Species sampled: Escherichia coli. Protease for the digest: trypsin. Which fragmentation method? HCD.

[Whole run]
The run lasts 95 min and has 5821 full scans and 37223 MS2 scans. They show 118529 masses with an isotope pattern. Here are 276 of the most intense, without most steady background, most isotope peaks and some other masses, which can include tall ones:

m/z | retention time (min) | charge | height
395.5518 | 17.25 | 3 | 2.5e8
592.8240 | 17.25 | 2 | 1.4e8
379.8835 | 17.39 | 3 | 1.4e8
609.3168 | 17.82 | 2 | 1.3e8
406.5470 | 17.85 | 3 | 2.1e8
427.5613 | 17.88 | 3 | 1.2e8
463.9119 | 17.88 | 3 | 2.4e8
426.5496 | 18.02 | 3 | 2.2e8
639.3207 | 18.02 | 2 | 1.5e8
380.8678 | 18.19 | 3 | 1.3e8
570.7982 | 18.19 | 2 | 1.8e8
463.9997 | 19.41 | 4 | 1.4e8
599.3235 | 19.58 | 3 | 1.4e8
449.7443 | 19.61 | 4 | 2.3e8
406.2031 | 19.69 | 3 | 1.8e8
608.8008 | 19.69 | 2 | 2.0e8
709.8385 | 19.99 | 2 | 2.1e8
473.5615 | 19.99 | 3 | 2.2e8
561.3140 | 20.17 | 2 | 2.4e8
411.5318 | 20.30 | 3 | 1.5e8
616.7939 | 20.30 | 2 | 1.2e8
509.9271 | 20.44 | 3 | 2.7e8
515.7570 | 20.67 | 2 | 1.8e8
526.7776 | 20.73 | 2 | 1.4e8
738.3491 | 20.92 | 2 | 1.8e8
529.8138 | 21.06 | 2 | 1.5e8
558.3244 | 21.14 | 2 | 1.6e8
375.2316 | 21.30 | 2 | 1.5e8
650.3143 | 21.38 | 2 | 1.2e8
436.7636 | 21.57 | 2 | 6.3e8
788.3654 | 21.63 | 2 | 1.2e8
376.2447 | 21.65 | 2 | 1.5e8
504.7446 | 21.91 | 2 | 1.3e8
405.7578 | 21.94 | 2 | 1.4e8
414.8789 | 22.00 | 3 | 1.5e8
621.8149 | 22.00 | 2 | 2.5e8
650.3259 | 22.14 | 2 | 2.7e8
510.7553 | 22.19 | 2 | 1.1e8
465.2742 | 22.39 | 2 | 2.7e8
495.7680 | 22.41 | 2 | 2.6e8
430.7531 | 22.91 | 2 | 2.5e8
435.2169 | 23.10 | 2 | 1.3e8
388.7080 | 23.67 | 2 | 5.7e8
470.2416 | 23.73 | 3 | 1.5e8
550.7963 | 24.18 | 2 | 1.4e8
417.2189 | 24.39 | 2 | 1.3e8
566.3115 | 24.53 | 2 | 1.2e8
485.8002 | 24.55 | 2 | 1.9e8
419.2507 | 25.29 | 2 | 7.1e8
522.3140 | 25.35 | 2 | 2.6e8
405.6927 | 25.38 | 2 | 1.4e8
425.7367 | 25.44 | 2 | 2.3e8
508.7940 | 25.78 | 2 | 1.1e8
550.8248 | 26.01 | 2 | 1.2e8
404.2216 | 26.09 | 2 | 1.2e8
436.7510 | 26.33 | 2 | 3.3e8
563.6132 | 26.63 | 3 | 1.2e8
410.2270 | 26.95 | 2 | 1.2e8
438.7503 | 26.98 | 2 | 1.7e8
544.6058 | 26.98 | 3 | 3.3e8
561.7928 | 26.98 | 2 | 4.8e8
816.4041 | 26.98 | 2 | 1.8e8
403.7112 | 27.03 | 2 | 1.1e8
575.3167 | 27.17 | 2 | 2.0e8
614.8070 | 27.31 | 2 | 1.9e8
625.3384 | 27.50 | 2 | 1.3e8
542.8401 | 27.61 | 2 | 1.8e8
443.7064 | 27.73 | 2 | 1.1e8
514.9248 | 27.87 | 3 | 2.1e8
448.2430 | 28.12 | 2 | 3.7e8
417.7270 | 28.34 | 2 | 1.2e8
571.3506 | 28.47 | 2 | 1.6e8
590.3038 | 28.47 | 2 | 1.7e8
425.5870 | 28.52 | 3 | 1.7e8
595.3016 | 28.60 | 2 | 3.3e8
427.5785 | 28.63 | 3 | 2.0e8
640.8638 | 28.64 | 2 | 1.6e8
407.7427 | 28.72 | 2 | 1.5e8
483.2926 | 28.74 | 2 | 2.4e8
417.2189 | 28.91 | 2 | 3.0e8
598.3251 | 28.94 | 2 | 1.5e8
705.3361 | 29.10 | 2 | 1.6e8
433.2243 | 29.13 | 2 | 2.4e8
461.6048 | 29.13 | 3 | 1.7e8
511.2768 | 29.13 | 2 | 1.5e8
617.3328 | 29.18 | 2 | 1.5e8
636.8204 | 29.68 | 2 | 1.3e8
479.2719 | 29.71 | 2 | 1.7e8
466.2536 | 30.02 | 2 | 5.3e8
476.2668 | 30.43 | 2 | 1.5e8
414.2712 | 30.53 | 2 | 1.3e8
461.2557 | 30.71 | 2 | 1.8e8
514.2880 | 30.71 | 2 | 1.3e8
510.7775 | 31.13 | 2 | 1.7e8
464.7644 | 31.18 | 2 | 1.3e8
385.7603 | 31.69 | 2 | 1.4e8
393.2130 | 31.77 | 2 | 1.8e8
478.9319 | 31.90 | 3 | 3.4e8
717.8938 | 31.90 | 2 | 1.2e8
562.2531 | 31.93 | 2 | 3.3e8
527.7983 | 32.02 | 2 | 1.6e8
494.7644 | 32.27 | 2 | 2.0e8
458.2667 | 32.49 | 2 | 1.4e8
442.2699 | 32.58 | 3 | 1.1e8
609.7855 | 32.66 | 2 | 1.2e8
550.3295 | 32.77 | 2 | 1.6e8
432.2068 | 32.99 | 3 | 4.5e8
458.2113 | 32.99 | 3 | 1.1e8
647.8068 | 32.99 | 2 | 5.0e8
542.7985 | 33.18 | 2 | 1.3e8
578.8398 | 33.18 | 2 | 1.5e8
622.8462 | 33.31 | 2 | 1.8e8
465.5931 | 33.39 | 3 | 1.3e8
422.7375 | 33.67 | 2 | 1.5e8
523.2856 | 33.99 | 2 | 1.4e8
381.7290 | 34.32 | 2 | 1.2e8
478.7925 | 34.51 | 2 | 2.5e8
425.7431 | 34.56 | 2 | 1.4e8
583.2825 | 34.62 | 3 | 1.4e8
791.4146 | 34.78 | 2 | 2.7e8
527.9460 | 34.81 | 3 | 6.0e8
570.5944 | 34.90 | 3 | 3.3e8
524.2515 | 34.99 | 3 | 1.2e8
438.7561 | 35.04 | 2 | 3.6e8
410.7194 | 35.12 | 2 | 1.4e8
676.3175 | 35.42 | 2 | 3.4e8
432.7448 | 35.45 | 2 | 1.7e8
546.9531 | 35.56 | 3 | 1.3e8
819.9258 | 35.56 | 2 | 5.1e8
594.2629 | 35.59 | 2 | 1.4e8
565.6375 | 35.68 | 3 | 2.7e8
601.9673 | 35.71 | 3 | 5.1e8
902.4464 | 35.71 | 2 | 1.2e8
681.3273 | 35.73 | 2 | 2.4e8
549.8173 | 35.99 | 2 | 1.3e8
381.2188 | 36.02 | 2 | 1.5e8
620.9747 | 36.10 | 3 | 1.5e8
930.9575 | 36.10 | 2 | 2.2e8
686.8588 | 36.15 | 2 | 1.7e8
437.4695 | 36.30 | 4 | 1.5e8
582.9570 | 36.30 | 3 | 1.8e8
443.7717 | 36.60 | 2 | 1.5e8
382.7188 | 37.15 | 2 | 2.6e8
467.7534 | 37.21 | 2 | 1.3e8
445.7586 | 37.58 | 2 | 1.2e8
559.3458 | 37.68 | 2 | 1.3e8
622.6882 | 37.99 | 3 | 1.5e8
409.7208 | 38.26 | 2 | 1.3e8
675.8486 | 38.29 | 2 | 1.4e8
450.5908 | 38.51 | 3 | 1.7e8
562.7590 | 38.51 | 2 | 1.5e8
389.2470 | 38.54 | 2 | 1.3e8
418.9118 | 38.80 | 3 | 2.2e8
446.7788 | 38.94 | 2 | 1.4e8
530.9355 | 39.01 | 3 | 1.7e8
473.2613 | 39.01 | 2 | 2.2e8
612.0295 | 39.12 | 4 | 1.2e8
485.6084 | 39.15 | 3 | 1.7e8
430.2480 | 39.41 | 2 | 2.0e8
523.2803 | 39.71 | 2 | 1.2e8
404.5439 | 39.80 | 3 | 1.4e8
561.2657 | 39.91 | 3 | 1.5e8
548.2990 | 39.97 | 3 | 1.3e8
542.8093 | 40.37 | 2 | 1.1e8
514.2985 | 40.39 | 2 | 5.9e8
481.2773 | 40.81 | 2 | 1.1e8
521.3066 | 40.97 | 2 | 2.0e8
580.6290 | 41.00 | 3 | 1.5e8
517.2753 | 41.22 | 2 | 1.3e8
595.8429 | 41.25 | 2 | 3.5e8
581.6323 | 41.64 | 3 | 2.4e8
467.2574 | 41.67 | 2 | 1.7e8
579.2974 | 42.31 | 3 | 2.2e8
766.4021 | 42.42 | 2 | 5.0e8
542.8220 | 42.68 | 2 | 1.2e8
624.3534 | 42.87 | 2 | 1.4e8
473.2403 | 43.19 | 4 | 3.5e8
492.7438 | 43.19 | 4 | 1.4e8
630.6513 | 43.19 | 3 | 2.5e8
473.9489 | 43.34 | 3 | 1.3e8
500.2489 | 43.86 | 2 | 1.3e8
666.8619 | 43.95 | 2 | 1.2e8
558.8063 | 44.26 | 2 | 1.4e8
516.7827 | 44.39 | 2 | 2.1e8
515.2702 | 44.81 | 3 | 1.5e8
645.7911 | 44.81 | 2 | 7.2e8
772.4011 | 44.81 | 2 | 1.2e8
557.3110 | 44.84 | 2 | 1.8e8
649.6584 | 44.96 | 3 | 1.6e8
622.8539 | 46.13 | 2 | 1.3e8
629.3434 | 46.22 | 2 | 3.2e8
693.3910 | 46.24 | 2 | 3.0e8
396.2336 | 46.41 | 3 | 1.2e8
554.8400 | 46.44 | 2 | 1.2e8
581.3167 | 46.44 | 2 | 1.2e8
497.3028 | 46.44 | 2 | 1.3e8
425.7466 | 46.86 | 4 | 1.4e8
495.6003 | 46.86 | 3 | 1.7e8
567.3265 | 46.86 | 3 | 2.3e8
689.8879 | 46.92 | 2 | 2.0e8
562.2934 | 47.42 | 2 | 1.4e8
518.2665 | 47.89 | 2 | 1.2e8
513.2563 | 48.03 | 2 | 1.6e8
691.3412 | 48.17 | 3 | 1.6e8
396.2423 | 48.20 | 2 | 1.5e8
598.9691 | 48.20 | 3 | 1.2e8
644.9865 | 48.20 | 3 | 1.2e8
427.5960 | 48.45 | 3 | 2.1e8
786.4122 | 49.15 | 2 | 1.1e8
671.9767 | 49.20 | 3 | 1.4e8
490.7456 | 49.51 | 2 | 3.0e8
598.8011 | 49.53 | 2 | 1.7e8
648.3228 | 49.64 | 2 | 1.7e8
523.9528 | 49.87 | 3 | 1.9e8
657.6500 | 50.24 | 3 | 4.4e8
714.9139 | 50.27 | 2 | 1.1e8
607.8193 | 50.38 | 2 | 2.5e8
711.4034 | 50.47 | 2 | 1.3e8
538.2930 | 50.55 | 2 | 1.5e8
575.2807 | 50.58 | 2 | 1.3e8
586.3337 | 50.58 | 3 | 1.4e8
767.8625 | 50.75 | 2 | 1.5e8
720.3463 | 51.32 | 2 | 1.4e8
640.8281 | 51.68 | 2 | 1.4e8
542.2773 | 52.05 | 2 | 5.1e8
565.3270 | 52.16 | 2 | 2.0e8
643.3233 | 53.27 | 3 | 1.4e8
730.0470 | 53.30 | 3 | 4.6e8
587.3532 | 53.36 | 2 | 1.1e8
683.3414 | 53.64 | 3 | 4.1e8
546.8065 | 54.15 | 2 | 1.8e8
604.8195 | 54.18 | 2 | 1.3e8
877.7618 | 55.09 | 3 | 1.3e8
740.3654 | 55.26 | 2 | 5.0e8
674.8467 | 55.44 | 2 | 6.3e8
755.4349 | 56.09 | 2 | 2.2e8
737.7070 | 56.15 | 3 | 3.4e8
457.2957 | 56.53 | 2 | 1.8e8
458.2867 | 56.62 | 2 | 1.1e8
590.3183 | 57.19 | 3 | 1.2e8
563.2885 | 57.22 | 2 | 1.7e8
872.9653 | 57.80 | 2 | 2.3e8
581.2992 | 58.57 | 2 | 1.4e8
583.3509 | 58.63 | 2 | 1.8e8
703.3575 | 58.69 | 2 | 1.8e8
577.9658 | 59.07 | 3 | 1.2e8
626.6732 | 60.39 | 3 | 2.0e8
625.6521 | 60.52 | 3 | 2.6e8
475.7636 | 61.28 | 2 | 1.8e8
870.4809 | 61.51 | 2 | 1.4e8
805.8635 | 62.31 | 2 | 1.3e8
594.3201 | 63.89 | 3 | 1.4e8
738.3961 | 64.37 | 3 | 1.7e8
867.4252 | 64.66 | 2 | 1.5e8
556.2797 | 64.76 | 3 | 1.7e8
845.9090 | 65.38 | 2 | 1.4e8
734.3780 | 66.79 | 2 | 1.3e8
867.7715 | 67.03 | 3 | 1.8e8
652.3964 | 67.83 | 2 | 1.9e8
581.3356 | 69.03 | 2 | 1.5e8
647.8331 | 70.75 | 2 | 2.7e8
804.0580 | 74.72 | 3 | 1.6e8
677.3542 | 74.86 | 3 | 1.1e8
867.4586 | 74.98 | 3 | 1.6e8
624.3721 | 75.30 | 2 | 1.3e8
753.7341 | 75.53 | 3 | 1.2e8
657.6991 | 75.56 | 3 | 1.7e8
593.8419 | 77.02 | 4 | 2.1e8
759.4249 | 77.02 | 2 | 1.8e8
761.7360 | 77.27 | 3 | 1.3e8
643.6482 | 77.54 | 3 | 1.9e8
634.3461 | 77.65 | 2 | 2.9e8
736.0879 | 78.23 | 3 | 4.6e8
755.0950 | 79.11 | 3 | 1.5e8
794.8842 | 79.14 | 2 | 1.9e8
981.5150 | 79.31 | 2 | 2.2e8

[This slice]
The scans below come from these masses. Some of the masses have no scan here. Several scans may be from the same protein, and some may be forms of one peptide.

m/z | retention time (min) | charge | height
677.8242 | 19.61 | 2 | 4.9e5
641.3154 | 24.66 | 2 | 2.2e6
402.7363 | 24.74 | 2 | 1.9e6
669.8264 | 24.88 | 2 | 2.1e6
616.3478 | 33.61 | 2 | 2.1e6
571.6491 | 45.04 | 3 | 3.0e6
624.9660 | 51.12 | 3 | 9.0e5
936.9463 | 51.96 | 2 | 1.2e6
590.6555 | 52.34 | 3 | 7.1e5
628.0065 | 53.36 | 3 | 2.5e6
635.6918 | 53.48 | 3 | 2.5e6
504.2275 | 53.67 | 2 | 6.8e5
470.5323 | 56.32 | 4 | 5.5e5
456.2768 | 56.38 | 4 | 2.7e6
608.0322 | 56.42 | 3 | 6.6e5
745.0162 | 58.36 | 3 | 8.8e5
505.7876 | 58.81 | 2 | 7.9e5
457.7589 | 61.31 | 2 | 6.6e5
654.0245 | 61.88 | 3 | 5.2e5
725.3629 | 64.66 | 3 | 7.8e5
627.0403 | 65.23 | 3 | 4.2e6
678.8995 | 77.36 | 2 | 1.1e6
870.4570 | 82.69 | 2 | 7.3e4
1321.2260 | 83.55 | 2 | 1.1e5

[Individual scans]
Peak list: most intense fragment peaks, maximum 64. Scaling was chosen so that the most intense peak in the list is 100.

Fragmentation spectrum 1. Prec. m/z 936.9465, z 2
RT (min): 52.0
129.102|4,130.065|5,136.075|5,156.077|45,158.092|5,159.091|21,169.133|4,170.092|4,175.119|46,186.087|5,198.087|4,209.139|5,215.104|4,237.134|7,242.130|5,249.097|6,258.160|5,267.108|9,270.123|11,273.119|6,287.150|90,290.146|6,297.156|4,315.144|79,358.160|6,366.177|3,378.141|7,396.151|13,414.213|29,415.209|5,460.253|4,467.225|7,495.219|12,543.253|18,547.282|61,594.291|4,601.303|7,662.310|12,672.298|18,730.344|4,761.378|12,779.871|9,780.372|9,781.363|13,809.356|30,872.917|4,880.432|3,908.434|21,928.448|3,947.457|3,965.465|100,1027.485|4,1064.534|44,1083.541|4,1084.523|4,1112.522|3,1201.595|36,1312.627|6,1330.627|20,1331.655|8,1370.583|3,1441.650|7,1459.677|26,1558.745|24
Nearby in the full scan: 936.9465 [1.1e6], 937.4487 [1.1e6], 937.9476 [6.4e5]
Best match: (+57.02)-AWVEEHVGFVDSAVDR (highly likely)
Fragment matches:
a2 287.150
b2 315.144
y5 547.282
y1 175.119
y10 1064.534
y11 1201.595
b6 809.356
b3 414.213
y13 1459.677
y14 1558.745
W immonium 159.091
b7 908.434
y12 1330.627
b5 672.298
b4 543.253
int EEH 396.151
a6 781.363
y6 662.310
y7 761.378
int VEEH 495.219
y14++ M+1 780.372
int EH 267.108
y14++ 779.871
int HV 237.134
y11++ 601.303
int EEH-H2O 378.141
int VEE 358.160
y2-NH3 273.119
y2 290.146
y12-H2O 1312.627
int EH-H2O 249.097
int HV-CO 209.139
y1-NH3 158.092
y15++ 872.917
y13++ 730.344
int VD 215.104
y4 460.253
a9 1084.523
b9 1112.522
y9-H2O 947.457
a7 880.432
int EHV 366.177

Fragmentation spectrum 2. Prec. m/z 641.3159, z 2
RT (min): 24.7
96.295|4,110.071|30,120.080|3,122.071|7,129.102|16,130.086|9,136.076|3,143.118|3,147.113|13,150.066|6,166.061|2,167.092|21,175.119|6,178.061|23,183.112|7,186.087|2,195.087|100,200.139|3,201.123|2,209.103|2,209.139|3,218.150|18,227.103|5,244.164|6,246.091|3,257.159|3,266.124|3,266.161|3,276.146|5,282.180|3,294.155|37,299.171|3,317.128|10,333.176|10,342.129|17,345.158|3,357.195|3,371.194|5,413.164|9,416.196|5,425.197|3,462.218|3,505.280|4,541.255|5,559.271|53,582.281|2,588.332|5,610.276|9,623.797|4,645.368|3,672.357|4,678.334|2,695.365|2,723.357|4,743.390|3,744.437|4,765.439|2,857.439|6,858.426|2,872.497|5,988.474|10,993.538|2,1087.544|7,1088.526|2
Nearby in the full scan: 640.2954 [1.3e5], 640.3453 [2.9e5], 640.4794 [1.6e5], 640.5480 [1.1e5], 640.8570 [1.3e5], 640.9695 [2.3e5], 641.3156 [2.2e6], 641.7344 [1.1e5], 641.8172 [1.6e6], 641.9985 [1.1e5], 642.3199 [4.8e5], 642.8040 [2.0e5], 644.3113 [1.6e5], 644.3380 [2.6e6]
Best match: GHVMNALPEDAK (almost certain)
Fragment matches:
b2 195.087
y5 559.271
b3 294.155
H immonium 110.071
a2 167.092
y2 218.150
int PED 342.129
y1-H2O 129.102
y1 147.113
y3 333.176
y9 988.474
int MNA 317.128
int PEDA 413.164
y1-NH3 130.086
b6 610.276
y10 1087.544
y8 857.439
b3-H2O 276.146
int PE 227.103
int VMNA 416.196
b7 723.357
y6 672.357
int MN 246.091
y7 743.390
y2-H2O 200.139
int NAL 299.171
b4 425.197
y4 462.218
a3 266.161
int ALP 282.180
int VMN 345.158
int NA 186.087
a6 582.281
a7 695.365
y2-NH3 201.123

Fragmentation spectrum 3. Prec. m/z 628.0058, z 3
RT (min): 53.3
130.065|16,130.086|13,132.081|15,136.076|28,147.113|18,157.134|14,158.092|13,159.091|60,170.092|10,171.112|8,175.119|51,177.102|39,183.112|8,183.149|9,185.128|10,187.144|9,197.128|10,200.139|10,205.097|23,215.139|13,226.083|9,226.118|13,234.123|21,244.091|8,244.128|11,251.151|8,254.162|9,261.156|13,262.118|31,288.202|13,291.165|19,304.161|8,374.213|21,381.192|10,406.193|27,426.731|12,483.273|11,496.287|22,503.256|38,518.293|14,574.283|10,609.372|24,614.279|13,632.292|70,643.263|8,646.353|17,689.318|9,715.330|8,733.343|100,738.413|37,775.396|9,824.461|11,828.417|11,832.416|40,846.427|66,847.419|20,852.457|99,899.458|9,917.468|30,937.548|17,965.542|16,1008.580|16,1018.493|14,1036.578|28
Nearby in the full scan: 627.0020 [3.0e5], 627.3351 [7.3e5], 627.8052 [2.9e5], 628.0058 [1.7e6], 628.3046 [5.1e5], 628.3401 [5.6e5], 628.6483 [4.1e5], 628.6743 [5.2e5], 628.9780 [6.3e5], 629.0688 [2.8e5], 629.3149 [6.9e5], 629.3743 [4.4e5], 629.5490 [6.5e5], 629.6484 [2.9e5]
Best match: RPELLENLALTEEQAR (almost certain)
Fragment matches:
y6 733.343
b7 852.457
y5 632.292
y7 846.427
y1 175.119
y4 503.256
b6 738.413
y8 917.468
b9 1036.578
b5 609.372
b4 496.287
y3 374.213
a8 937.548
b8 965.542
a9 1008.580
int LA-CO 157.134
int LT 215.139
y1-NH3 158.092
b7++ 426.731
b8++ 483.273
a7 824.461
y7-H2O 828.417
int LA 185.128
int LT-H2O 197.128
int EN-H2O 226.083
b2 254.162
y8-H2O 899.458
int LT-CO 187.144
int EN 244.091
y6-H2O 715.330

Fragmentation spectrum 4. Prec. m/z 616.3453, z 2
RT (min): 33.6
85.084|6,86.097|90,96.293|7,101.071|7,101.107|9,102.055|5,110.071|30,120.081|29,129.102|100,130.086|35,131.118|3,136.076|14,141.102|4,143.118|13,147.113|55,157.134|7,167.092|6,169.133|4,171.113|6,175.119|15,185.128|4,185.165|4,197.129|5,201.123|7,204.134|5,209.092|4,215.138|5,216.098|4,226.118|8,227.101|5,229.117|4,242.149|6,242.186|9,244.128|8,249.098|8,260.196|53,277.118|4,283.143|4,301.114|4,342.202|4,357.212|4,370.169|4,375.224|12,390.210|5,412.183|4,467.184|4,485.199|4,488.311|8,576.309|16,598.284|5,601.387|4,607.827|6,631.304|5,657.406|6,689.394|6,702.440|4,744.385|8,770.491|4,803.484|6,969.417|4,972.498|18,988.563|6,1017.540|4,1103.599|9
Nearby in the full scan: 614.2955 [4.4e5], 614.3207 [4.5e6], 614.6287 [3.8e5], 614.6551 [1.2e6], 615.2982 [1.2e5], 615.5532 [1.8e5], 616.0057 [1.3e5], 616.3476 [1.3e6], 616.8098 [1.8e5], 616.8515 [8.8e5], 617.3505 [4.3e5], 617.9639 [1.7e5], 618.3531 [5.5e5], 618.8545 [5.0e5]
Best match: KDGQTTLLDLK (highly likely)
Fragment matches:
y1-H2O 129.102
L/I immonium 86.097
y1 147.113
y2 260.196
y1-NH3 130.086
b9 972.498
y3 375.224
a1 101.107
y2-H2O 242.186
y10 1103.599
y4 488.311
b2-H2O 226.118
b2 244.128
b7 744.385
Q immonium 101.071
int LD-CO 201.123
y9 988.563
y7 803.484
p-NH3++ 607.827
int TL 215.138
int TL-H2O 197.129
b2-NH3 227.101
b6 631.304
int LD 229.117
int LLD 342.202
b3-H2O 283.143
int DGQ 301.114
y6 702.440
y5 601.387
b4-NH3 412.183
y3-H2O 357.212

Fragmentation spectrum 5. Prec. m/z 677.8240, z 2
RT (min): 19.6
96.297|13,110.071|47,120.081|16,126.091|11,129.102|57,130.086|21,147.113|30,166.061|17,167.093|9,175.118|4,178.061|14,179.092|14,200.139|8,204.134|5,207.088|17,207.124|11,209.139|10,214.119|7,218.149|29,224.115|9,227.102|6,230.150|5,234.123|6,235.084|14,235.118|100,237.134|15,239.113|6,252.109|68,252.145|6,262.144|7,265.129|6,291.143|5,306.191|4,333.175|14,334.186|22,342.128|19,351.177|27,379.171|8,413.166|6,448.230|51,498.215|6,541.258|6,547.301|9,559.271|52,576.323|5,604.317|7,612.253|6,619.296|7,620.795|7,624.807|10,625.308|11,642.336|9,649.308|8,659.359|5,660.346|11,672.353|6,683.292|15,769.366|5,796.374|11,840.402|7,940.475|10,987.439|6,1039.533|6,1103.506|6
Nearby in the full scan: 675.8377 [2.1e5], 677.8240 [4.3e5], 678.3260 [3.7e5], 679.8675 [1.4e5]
Best match: (+57.02)-GHVM(+15.99)NALPEDAK (about even) / GH(+57.02)VM(+15.99)NALPEDAK (less likely)
Fragment matches, taking the likeliest candidate:
b2 252.109
y1-H2O 129.102
y5 559.271
H immonium 110.071
y1 147.113
y2 218.149
b3 351.177
y1-NH3 130.086
int PED 342.128
b6 683.292
y3 333.175
b7 796.374
y9-CH4SO 940.475
a2 224.115
y2-H2O 200.139
b6-CH4SO 619.296
y8-NH3 840.402
y5-H2O 541.258
int PEDA 413.166
y6 672.353
b4 498.215
b5 612.253
y10-CH4SO 1039.533
y9-NH3 987.439

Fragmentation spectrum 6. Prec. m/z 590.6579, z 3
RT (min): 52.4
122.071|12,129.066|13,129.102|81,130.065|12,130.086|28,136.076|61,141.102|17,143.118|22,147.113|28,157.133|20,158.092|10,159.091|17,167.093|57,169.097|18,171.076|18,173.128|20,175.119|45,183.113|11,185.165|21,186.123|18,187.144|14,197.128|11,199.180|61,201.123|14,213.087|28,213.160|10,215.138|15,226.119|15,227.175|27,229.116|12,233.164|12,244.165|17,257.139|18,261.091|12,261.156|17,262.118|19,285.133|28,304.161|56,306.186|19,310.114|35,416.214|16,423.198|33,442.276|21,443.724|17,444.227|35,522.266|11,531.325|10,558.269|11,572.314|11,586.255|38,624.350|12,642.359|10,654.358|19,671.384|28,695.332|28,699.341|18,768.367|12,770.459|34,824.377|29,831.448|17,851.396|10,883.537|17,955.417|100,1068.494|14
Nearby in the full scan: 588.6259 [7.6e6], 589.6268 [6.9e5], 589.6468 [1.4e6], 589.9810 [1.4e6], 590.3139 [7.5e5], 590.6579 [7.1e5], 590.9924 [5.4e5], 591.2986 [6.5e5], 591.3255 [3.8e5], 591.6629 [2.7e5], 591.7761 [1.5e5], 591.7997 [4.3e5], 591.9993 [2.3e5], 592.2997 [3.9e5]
Best match: (+57.02)-HDLYLSTLVVRPGDK (about even) / H(+57.02)DLYLSTLVVRPGDK (less likely)
Fragment matches, taking the likeliest candidate:
y1-H2O 129.102
Y immonium 136.076
a1 167.093
b4 586.255
b2 310.114
y7 770.459
b3 423.198
y6 671.384
y1-NH3 130.086
y1 147.113
y8++ 442.276
y6-NH3 654.358
b5 699.341
y8 883.537
y4 416.214
b6-H2O 768.367
y5 572.314
a4 558.269

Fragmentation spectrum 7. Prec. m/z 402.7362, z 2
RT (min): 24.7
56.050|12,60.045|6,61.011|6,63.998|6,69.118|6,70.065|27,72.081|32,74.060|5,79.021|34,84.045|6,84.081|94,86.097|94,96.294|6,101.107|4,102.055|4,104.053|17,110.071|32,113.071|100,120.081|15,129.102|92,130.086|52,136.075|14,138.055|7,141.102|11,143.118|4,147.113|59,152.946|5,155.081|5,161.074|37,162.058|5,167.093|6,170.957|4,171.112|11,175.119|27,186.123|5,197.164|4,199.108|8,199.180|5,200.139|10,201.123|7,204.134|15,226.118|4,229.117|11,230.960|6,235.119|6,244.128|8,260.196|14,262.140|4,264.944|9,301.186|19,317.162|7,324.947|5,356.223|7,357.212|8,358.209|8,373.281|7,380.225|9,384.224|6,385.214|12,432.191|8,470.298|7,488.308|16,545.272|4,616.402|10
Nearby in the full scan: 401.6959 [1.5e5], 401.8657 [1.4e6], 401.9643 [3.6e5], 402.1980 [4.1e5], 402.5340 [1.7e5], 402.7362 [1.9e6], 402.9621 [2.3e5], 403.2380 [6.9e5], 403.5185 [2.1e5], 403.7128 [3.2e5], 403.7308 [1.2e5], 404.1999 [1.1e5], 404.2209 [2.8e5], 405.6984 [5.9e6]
Best match: GMKDLIK (almost certain)
Fragment matches:
K-NH3 immonium 84.081
L/I immonium 86.097
y1-H2O 129.102
y1 147.113
y1-NH3 130.086
a2 161.074
M immonium 104.053
y4 488.308
y2 260.196
y5 616.402
b4 432.191
int KDL 357.212
y3 373.281
b3 317.162
y4-H2O 470.298
K immonium 101.107
b5 545.272

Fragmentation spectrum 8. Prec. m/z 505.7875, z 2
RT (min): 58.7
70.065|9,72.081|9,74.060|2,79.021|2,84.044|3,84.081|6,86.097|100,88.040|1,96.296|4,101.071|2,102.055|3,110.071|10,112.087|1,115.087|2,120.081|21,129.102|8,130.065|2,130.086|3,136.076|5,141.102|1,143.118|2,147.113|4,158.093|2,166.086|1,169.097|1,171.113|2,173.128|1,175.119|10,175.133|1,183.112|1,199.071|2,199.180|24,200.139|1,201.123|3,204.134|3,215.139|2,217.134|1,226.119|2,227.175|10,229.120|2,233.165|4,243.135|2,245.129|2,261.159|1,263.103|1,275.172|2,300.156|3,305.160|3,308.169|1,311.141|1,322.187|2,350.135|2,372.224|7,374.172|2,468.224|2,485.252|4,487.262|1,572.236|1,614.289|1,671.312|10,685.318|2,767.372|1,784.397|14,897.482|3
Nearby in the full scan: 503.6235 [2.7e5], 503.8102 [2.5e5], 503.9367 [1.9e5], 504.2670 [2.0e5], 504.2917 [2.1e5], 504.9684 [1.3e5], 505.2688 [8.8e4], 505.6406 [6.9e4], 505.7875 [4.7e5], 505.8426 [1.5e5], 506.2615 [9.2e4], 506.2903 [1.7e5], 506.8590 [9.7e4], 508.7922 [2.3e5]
Best match: ILLGEYFR (almost certain)
Fragment matches:
L/I immonium 86.097
a2 199.180
F immonium 120.081
y6 784.397
b2 227.175
y1 175.119
y5 671.312
Y immonium 136.076
y3 485.252
E-H2O immonium 84.044
y2-NH3 305.160
y7 897.482
E immonium 102.055
int LGE 300.156
y1-NH3 158.093
int LG-CO 143.118
y2 322.187
int GEY 350.135
int LG 171.113
y3-NH3 468.224
y6-NH3 767.372
R-NH3 immonium 112.087
int YF 311.141
y4 614.289

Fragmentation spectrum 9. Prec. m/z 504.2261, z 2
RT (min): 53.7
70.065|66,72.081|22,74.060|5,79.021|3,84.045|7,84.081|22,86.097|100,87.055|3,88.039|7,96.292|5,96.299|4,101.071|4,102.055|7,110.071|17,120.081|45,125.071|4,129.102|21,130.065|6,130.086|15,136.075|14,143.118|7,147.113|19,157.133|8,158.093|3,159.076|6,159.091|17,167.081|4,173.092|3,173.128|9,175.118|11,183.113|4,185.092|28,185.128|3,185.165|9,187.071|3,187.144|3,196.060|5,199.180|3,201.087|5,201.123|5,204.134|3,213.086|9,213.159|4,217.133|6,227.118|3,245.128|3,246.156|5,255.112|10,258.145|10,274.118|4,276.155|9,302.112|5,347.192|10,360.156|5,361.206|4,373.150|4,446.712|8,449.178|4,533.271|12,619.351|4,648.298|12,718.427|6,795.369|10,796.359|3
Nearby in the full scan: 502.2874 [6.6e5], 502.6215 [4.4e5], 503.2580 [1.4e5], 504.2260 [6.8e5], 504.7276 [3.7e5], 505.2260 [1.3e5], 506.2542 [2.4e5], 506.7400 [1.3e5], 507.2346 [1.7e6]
Best match: DPFDWAEK (almost certain)
Fragment matches:
P immonium 70.065
F immonium 120.081
a2 185.092
K-NH3 immonium 84.081
y1-H2O 129.102
y1 147.113
W immonium 159.091
y1-NH3 130.086
y5 648.298
y4 533.271
y3 347.192
y2-H2O 258.145
y6 795.369
b2 213.086
y2 276.155
y7++ 446.712
E-H2O immonium 84.045
E immonium 102.055
a1 88.039
int PF-CO 217.133
b3 360.156
int AE 201.087
int DW 302.112
int DWA 373.150
int DW-CO 274.118
int AE-CO 173.092
int PF 245.128

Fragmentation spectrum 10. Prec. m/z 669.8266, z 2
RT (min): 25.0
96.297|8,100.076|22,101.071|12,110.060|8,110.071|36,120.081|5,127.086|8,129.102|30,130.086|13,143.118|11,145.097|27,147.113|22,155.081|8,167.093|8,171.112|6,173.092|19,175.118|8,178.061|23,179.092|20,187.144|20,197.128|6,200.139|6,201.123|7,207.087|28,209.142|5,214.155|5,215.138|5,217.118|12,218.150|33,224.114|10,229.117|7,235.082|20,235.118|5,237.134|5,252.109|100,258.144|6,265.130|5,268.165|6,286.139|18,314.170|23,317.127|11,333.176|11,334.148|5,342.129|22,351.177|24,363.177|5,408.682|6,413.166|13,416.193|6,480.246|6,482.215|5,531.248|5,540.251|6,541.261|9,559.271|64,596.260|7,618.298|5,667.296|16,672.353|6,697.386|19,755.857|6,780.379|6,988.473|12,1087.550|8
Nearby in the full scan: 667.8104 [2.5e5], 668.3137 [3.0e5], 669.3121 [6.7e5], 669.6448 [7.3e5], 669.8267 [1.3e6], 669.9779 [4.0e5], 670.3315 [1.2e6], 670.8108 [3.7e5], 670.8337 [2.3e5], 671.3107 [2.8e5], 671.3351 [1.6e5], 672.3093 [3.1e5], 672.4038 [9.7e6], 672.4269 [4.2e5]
Compared with scan 2, this peptide measures about 57.02 Da heavier. The peaks in common include scan 2's y1, y2, y3, y5, y6, y9 and y10. Moved by the same mass: that scan's b2 to 252.109, b3 to 351.177, b4 to 482.215, b6 to 667.296, b7 to 780.379.
Best match: (+57.02)-GHVMNALPEDAK (about even) / GH(+57.02)VMNALPEDAK (less likely)
Fragment matches, taking the likeliest candidate:
b2 252.109
y5 559.271
H immonium 110.071
y2 218.150
y1-H2O 129.102
b3 351.177
int PED 342.129
y1 147.113
b6 667.296
int PEDA 413.166
y1-NH3 130.086
y9 988.473
y3 333.176
int MNA 317.127
a2 224.114
y5-H2O 541.261
y10 1087.550
b5 596.260
y2-NH3 201.123
b7 780.379
int VMNA 416.193
y2-H2O 200.139
y6 672.353
b4 482.215
int HV 237.134
b6++ 334.148

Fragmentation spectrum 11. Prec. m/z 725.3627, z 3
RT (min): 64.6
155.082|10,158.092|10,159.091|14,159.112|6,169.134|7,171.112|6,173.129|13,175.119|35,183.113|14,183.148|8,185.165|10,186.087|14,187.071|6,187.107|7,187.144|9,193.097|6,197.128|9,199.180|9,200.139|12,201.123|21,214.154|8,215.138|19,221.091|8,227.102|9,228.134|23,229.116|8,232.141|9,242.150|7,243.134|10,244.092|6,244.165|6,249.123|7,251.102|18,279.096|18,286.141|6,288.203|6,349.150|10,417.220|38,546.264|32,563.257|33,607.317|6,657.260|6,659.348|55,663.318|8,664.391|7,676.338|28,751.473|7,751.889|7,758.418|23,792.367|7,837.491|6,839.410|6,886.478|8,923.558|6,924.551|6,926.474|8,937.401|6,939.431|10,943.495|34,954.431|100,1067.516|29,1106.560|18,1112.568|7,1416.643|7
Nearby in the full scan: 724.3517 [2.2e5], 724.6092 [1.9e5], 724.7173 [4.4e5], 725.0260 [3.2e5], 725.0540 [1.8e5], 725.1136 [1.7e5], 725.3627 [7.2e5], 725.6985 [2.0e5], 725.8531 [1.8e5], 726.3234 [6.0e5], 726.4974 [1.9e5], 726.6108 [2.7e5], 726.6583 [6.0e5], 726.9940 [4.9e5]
Best match: RYGADIYDIYGQVIEGQGR isolated at M+1 (almost certain)
Fragment matches:
b8 954.431
y6 659.348
y4 417.220
y1 175.119
y9 943.495
b5 563.257
y5 546.264
b9 1067.516
b6 676.338
int QV 228.134
y7 758.418
int DI-CO 201.123
int IE-CO 215.138
y10 1106.560
int YD 279.096
int YD-CO 251.102
int GQ 186.087
int QV-CO 200.139
int IE 243.134
y1-NH3 158.092
int YGQ 349.150
y2 232.141
y9-NH3 926.474
int YG 221.091
y8 886.478
int DI 229.116
b7 839.410
int GAD 244.092
b8-NH3 937.401
int AD 187.071
int YG-CO 193.097

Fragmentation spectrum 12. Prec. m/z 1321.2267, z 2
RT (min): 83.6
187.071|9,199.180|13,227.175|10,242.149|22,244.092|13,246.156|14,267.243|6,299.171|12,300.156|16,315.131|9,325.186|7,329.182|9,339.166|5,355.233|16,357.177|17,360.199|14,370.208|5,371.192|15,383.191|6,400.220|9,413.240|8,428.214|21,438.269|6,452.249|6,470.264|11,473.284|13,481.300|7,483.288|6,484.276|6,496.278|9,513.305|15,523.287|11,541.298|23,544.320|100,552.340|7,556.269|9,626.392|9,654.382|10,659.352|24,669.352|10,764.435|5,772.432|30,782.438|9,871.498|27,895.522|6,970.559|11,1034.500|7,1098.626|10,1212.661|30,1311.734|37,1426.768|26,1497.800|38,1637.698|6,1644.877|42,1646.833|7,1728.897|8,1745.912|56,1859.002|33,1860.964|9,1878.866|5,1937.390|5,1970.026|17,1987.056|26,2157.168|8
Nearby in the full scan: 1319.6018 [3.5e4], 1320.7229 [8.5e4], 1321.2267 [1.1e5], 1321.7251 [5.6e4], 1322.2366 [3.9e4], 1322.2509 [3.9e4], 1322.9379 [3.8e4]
Best match: LLADAGIQLTFADVNQVVLDALNAR isolated at M+1 (almost certain)
Fragment matches:
y5 544.320
y16 1745.912
y15 1644.877
y14 1497.800
y12 1311.734
y17 1859.002
y11 1212.661
y7 772.432
y8 871.498
y18 1987.056
y13 1426.768
y6 659.352
b6 541.298
int IQ 242.149
int DAGI 357.177
y18-NH3 1970.026
int IQL 355.233
int LAD 300.156
int LADA 371.192
a6 513.305
y3 360.199
y2 246.156
a2 199.180
int DAG 244.092
y4 473.284
int GIQ 299.171
b6-H2O 523.287
y9 970.559
y10 1098.626
b2 227.175
b7 654.382
b8 782.438
int ADAG 315.131
int AD 187.071
b4 413.240
y20 2157.168
y16-NH3 1728.897
b9 895.522
b5 484.276
int AGIQ 370.208
b8-H2O 764.435

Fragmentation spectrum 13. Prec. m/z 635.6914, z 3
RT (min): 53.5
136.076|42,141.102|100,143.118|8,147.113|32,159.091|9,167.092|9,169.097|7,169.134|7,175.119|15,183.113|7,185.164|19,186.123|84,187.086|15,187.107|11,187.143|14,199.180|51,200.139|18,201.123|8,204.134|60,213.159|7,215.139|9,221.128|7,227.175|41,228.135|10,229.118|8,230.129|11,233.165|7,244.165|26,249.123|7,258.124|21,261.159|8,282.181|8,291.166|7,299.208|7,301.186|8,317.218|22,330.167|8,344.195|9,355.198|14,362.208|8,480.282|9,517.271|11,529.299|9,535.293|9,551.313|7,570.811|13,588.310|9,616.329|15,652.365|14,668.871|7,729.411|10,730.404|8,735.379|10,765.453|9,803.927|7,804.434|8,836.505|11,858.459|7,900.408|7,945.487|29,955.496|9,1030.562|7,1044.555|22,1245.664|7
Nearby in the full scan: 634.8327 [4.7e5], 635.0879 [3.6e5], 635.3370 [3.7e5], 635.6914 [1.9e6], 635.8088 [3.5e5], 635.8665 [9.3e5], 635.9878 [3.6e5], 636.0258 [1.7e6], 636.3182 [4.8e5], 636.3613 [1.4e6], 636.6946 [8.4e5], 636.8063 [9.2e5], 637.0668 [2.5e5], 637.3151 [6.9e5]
Best match: (+57.02)-KLFTLNTGHAITAYLGK (more likely than not) / K(+57.02)LFTLNTGHAITAYLGK (less likely)
Fragment matches, taking the likeliest candidate:
b2-H2O++ 141.102
b1 186.123
y2 204.134
Y immonium 136.076
y1 147.113
y3 317.218
int LN-CO 200.139
int TL-CO 187.143
y6 652.365
b10++ 570.811
y2-NH3 187.107
int LN 228.135
b9++ 535.293
int TL 215.139
int LFT-H2O 344.195
y7 765.453
y4 480.282
int LF 261.159
int LFT 362.208
y14++ 730.404
b2-NH3 282.181
y15++ M+1 804.434
int LF-CO 233.165
b2 299.208
int FT 249.123
b7-NH3 858.459
y10 1030.562
y12 1245.664
int FT-CO 221.128
b12-H2O++ 668.871
y5 551.313
y15++ 803.927

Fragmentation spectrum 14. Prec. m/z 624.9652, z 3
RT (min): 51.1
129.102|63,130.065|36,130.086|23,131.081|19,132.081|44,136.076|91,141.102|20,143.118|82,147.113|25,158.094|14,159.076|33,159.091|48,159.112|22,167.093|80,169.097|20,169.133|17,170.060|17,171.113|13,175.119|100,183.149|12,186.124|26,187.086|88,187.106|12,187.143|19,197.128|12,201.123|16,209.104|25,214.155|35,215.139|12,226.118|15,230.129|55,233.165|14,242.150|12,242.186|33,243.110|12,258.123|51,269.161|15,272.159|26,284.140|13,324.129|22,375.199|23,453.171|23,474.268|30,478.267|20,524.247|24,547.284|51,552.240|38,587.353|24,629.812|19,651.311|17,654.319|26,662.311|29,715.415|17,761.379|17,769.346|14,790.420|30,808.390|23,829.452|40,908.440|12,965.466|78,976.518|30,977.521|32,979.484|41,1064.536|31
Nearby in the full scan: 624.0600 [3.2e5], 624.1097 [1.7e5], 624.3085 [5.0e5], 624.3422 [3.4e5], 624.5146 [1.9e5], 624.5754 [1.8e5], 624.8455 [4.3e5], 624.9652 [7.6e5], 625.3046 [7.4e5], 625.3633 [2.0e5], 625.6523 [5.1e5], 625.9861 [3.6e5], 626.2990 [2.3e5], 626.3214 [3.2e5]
Same neutral mass as scan 1, at another charge. A modification may sit on another residue here, which would move the fragments between the two sites. Shared peaks include that scan's y1, y5, y6, y7 and y10.
Best match: AWVEEH(+57.02)VGFVDSAVDR (more likely than not)
Fragment matches:
y1 175.119
a2 230.129
b2 258.123
y5 547.284
W immonium 159.091
int VEEH(+57.02) 552.240
y10 1064.536
y6 662.311
y14++ 808.390
int EEH(+57.02) 453.171
y11++ 629.812
y7 761.379
y1-NH3 158.094

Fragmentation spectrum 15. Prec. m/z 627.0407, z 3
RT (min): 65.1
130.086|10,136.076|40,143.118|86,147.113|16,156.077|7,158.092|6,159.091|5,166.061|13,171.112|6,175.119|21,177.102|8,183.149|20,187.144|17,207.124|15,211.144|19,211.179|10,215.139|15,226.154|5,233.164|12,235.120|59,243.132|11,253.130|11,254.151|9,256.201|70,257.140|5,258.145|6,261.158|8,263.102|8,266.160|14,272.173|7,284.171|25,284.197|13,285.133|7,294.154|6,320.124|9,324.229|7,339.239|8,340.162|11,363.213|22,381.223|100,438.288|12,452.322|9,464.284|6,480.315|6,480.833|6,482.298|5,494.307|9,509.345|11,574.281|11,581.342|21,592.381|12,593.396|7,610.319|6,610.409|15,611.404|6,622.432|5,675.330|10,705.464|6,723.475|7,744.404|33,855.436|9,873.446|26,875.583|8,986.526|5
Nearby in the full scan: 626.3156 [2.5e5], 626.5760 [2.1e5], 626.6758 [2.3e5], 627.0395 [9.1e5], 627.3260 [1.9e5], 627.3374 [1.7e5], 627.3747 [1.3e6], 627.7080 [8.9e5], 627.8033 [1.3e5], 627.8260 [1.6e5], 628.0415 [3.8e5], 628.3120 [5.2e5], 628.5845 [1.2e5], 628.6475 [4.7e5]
Best match: (+57.02)-LIKPLLGTLEYSLPHK (highly likely)
Fragment matches:
y3 381.223
a1 143.118
a2 256.201
int PH 235.120
Y immonium 136.076
y6 744.404
y7 873.446
y2 284.171
y3-H2O 363.213
y5 581.342
int PL-CO 183.149
int PL 211.144
int TL-CO 187.144
y1 147.113
int PH-CO 207.124
int TL 215.139
y2-H2O 266.160
b2 284.197
b8-H2O++ 438.288
b4 509.345
int LE 243.132
y1-NH3 130.086
y7-H2O 855.436
int IKPL 452.322
y4 494.307
b8-H2O 875.583
int IKP 339.239
int PLL 324.229
b1 171.112
b5 622.432
int PLLGT 482.298
int KP 226.154
y8 986.526

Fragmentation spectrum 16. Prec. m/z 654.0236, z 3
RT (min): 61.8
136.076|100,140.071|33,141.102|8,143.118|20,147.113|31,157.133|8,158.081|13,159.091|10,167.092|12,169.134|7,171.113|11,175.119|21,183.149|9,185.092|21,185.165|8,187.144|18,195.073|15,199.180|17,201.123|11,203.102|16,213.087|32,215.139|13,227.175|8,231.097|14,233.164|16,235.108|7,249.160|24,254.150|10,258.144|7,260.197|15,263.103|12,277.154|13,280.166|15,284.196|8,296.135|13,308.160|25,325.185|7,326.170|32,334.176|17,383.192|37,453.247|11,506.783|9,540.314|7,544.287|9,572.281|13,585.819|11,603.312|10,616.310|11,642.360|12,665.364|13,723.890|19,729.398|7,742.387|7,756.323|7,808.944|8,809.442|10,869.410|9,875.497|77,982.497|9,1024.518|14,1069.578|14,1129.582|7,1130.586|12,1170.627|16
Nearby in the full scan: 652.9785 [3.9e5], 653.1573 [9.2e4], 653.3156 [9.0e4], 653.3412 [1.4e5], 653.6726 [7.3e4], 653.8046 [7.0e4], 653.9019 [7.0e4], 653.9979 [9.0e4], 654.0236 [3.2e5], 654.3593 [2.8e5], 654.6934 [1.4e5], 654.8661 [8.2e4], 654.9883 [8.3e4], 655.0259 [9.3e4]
Best match: ETLGLYLTGHPINQYLK (almost certain)
Fragment matches:
Y immonium 136.076
y7 875.497
b4-H2O 383.192
b3-H2O 326.170
b2-H2O 213.087
y1 147.113
int LY-CO 249.160
int LG-CO 143.118
y12++ 723.890
int TL-CO 187.144
int GLY 334.176
y10 1170.627
a2 203.102
y2 260.197
y9 1069.578
b2 231.097
int TGH 296.135
int LY 277.154
y5 665.364
int TL 215.139
y11++ 642.360
int PINQ 453.247
int LG 171.113
int PINQY 616.310
y10++ 585.819
y14++ M+1 809.442
y8++ 506.783
y14++ 808.944
int LGL 284.196
int PINQYL 729.398
int PIN 325.185

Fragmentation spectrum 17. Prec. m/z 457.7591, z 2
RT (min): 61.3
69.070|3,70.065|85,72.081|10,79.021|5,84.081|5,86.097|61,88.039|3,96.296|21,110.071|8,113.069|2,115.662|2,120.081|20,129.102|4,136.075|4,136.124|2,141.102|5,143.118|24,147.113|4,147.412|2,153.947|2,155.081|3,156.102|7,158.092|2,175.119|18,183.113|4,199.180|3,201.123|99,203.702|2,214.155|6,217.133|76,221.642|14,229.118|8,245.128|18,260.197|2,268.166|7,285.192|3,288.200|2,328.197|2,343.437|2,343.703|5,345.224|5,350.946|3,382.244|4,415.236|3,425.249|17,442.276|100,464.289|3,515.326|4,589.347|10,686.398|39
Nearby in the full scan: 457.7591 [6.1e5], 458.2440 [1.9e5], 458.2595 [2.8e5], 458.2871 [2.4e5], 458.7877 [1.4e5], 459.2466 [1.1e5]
Best match: DIPFPGLR (almost certain)
Fragment matches:
y4 442.276
a2 201.123
P immonium 70.065
int PF-CO 217.133
L/I immonium 86.097
y6 686.398
F immonium 120.081
int PF 245.128
y1 175.119
y4-NH3 425.249
y4++ 221.642
y5 589.347
b2 229.118
int PGL 268.166
y6++ 343.703
y3 345.224
a1 88.039
int FPGL 415.236
int PG 155.081
y1-NH3 158.092
y3-NH3 328.197
y2 288.200

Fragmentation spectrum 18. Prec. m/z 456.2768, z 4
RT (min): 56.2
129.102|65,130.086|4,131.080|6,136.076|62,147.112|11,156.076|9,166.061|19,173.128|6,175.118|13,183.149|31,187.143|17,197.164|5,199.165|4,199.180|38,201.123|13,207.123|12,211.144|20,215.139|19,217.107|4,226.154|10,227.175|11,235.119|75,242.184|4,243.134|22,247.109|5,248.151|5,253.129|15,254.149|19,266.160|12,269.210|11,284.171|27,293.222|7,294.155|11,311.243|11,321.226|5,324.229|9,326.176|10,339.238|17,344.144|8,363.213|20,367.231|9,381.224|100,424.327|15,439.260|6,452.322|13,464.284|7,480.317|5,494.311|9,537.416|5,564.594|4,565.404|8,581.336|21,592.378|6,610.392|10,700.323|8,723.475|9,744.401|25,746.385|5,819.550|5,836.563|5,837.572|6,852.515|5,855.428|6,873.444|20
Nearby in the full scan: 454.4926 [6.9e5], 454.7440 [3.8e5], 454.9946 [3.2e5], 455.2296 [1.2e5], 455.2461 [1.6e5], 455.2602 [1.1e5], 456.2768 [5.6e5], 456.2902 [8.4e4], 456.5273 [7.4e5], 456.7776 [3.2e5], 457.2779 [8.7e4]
Compared with scan 15, the neutral mass is about 57.02 Da lighter. Recurring here: scan 15's y1, y2, y3, y4, y5, y6 and y7. Moved by the same mass: that scan's b2 to 227.175, b4 to 452.322, b5 to 565.404.
Best match: LIKPLLGTLEYSLPHK (almost certain)
Fragment matches:
y3 381.224
y1-H2O 129.102
Y immonium 136.076
a2 199.180
y2 284.171
y6 744.401
y5 581.336
y7 873.444
y3-H2O 363.213
int IKP 339.238
a4 424.327
b4 452.322
y2-H2O 266.160
y1 147.112
b2 227.175
y4 494.311
int PLL 324.229
b5 565.404
y7-H2O 855.428
b8 836.563
y1-NH3 130.086

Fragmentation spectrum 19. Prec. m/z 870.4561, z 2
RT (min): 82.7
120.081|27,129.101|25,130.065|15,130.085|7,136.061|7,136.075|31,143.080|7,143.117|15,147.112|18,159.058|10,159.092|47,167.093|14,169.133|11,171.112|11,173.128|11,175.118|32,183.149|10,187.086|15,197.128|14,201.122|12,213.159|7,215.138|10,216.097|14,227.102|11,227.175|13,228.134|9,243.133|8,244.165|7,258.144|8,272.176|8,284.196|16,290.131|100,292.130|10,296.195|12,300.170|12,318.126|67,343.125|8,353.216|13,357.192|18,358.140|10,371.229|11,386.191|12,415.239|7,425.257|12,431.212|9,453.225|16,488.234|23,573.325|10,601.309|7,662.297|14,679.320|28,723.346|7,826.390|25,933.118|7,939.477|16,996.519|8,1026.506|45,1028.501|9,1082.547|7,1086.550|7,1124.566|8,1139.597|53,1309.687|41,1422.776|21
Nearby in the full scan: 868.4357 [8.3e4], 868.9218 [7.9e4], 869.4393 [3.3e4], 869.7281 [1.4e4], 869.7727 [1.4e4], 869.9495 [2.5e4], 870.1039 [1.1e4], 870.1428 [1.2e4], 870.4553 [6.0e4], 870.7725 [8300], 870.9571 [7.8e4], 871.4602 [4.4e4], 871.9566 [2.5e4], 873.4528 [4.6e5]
Best match: MWIGIISLFPEMFR (almost certain)
Fragment matches:
a2 290.131
b2 318.126
y9 1139.597
W immonium 159.092
y8 1026.506
y11 1309.687
y1 175.118
y5 679.320
F immonium 120.081
y6 826.390
b4 488.234
y12 1422.776
int WIG 357.192
y3 453.225
y7 939.477
int IGI 284.196
int IG-CO 143.117
y5-NH3 662.297
int II 227.175
int IS 201.122
int WI 300.170
int GIIS 371.229
int PE 227.102
int IS-CO 173.128
int IG 171.112
int PEM 358.140
b3 431.212
int WI-CO 272.176
b5 601.309

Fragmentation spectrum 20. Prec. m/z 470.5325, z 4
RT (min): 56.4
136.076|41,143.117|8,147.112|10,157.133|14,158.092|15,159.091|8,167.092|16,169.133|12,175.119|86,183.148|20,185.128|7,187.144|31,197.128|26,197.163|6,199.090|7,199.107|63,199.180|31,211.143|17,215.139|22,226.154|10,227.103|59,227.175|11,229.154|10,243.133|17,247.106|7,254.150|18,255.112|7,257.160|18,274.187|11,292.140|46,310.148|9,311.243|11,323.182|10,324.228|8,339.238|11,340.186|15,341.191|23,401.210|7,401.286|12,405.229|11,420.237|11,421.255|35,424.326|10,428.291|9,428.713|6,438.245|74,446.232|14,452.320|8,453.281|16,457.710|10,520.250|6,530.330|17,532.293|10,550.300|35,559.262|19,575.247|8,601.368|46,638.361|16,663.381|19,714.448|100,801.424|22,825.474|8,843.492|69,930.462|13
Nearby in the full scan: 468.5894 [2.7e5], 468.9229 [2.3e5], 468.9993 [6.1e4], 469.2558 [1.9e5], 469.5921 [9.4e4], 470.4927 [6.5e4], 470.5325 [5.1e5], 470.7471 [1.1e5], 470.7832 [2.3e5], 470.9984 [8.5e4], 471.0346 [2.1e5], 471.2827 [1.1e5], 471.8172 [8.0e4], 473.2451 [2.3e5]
Compared with scan 18, the neutral mass is about 57.02 Da heavier. Shared peaks include that scan's b2, b4 and y1. Moved by the same mass: that scan's y2 to 341.191, y3 to 438.245, y5 to 638.361, y6 to 801.424, y7 to 930.462.
Best match: LIKPLLGTLEYSLPH(+57.02)K (highly likely)
Fragment matches:
y3 438.245
Y immonium 136.076
a2 199.180
y2 341.191
y6 801.424
y5 638.361
y7 930.462
b3-H2O++ 169.133
b2 227.175
y3-H2O 420.237
y2-H2O 323.182
y1 147.112
a4 424.326
b4 452.320
y6++ 401.210

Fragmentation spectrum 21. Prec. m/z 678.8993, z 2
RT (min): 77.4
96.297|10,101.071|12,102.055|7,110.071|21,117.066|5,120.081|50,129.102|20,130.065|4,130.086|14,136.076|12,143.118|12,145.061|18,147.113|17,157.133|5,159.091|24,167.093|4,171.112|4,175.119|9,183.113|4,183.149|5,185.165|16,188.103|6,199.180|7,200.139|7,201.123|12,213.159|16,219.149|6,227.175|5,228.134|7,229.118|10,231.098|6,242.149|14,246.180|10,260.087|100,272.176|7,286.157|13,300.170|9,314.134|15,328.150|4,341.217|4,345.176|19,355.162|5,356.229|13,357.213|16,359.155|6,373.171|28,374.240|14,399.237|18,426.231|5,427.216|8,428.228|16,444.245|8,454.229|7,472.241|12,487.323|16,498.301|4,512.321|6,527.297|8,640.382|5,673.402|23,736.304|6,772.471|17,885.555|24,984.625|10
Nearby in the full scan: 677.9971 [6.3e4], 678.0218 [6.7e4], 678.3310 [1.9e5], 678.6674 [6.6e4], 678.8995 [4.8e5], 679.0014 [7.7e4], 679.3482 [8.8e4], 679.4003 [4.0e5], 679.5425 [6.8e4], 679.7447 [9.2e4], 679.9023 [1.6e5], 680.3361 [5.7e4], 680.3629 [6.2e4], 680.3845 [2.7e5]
Best match: SGDLVLVWLQVK (almost certain)
Fragment matches:
b3 260.087
b4 373.171
y7 885.555
W immonium 159.091
y5 673.402
y1-H2O 129.102
a4 345.176
int LVW 399.237
b2 145.061
y1 147.113
y6 772.471
int WLQ 428.228
int LV-CO 185.165
int LV 213.159
y3-NH3 357.213
y4 487.323
int LQ 242.149
y3 374.240
y1-NH3 130.086
y3-H2O 356.229
int VW 286.157
Q immonium 101.071
int DL-CO 201.123
b5 472.241
y2 246.180
y8 984.625
int DL 229.118
int WL 300.170
a5 444.245
int VWLQ 527.297
int WL-CO 272.176
int QV-CO 200.139
int QV 228.134
b5-H2O 454.229
int LVWL 512.321
b4-H2O 355.162
a2 117.066
int LQV 341.217

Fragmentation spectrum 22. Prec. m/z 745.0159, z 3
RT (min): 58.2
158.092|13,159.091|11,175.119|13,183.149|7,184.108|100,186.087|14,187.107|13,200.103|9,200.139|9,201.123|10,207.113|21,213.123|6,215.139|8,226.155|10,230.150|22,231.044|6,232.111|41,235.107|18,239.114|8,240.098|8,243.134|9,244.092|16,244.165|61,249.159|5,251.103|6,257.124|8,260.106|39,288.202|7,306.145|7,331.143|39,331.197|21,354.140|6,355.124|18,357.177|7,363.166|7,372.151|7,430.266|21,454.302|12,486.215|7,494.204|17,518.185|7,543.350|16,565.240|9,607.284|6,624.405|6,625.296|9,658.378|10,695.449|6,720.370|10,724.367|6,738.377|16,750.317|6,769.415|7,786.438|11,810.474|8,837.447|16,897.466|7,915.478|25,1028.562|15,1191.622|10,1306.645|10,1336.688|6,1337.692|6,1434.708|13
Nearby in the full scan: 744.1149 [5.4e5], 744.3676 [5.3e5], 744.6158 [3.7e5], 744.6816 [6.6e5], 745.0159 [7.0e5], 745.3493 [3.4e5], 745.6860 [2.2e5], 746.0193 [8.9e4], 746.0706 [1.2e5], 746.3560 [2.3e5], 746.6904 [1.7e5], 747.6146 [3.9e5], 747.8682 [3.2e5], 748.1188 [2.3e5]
Best match: no reliable match

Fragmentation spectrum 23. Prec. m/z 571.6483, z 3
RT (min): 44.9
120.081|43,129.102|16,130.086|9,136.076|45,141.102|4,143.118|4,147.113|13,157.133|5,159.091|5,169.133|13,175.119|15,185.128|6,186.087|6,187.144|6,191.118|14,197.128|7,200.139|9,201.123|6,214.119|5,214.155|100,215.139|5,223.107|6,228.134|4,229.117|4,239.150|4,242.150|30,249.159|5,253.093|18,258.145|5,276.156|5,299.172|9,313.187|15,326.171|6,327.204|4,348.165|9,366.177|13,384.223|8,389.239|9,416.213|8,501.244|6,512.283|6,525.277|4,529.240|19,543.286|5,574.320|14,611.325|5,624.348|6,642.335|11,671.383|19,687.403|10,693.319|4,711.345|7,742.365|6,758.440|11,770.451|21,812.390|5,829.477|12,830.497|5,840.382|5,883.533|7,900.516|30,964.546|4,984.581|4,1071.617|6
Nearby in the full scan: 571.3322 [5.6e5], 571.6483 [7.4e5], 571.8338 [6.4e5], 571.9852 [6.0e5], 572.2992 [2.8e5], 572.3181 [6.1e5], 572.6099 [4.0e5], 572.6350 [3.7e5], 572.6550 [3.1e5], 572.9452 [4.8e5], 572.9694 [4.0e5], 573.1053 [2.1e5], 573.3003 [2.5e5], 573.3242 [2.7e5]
Best match: HDLYLSTLVVRPGDK (almost certain)
Fragment matches:
Y immonium 136.076
y7 770.451
b4 529.240
y6 671.383
b2 253.093
y1-H2O 129.102
y1 147.113
b3 366.177
y1-NH3 130.086
b3-H2O 348.165
y4 416.213
y8 883.533
b6-H2O 711.345
a4 501.244
y10 1071.617
b7-H2O 812.390
y9 984.581

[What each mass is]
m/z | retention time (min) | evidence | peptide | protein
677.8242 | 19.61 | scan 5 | (+57.02)-GHVM(+15.99)NALPEDAK (only a guess) | mtlD, if the peptide is right
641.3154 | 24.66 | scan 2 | GHVMNALPEDAK | mtlD
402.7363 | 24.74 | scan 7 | GMKDLIK | dnaE
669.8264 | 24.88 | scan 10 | (+57.02)-GHVMNALPEDAK (uncertain) | mtlD, if the peptide is right
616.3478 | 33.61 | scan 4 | KDGQTTLLDLK | yfhM
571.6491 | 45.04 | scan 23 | HDLYLSTLVVRPGDK | yfhM
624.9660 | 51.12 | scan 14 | AWVEEH(+57.02)VGFVDSAVDR (uncertain) | mtlD, if the peptide is right
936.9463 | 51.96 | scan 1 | (+57.02)-AWVEEHVGFVDSAVDR | mtlD
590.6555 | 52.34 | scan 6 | (+57.02)-HDLYLSTLVVRPGDK (uncertain) | yfhM, if the peptide is right
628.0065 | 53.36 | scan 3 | RPELLENLALTEEQAR | trmD
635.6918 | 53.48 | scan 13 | (+57.02)-KLFTLNTGHAITAYLGK (site uncertain) | mtlD
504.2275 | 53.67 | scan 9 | DPFDWAEK | ydhS
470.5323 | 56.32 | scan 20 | LIKPLLGTLEYSLPH(+57.02)K | mtlD
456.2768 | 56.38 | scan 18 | LIKPLLGTLEYSLPHK | mtlD
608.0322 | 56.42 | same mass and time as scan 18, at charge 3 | LIKPLLGTLEYSLPHK | mtlD
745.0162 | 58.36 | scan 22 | not assigned | -
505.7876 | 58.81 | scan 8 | ILLGEYFR | ydhS
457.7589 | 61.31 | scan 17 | DIPFPGLR | ydhS
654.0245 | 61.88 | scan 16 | ETLGLYLTGHPINQYLK | dnaE
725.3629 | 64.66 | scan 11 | RYGADIYDIYGQVIEGQGR isolated at M+1 | yfhM
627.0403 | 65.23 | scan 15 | (+57.02)-LIKPLLGTLEYSLPHK | mtlD
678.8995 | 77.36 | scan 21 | SGDLVLVWLQVK | yfhM
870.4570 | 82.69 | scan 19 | MWIGIISLFPEMFR | trmD
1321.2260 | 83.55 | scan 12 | LLADAGIQLTFADVNQVVLDALNAR isolated at M+1 | mtlD

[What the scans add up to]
- Scans 1, 2, 12, 13, 15, 18 and 20: 5 peptides of Mannitol-1-phosphate 5-dehydrogenase (mtlD, Q8XDG9). These scans cover residues 19-43, 132-159, 212-228 and 307-322 of its 382 residues. Scans 5, 10 and 14 may belong here too.
- Scans 3 and 19: 2 peptides of tRNA (guanine-N(1)-)-methyltransferase (trmD, P0A875). These scans cover residues 1-14 and 220-235 of its 255 residues.
- Scans 4, 11, 21 and 23: 4 peptides of Alpha-2-macroglobulin (yfhM, P76578). These scans cover residues 357-367, 821-835, 923-941 and 1526-1537 of its 1653 residues. Scan 6 may belong here too.
- Scans 7 and 16: 2 peptides of DNA polymerase III subunit alpha (dnaE, Q8X8X5). These scans cover residues 615-621 and 955-971 of its 1160 residues.
- Scans 8, 9 and 17: 3 peptides of Uncharacterized protein YdhS (ydhS, P77148). These scans cover residues 100-107, 325-332 and 452-459 of its 534 residues.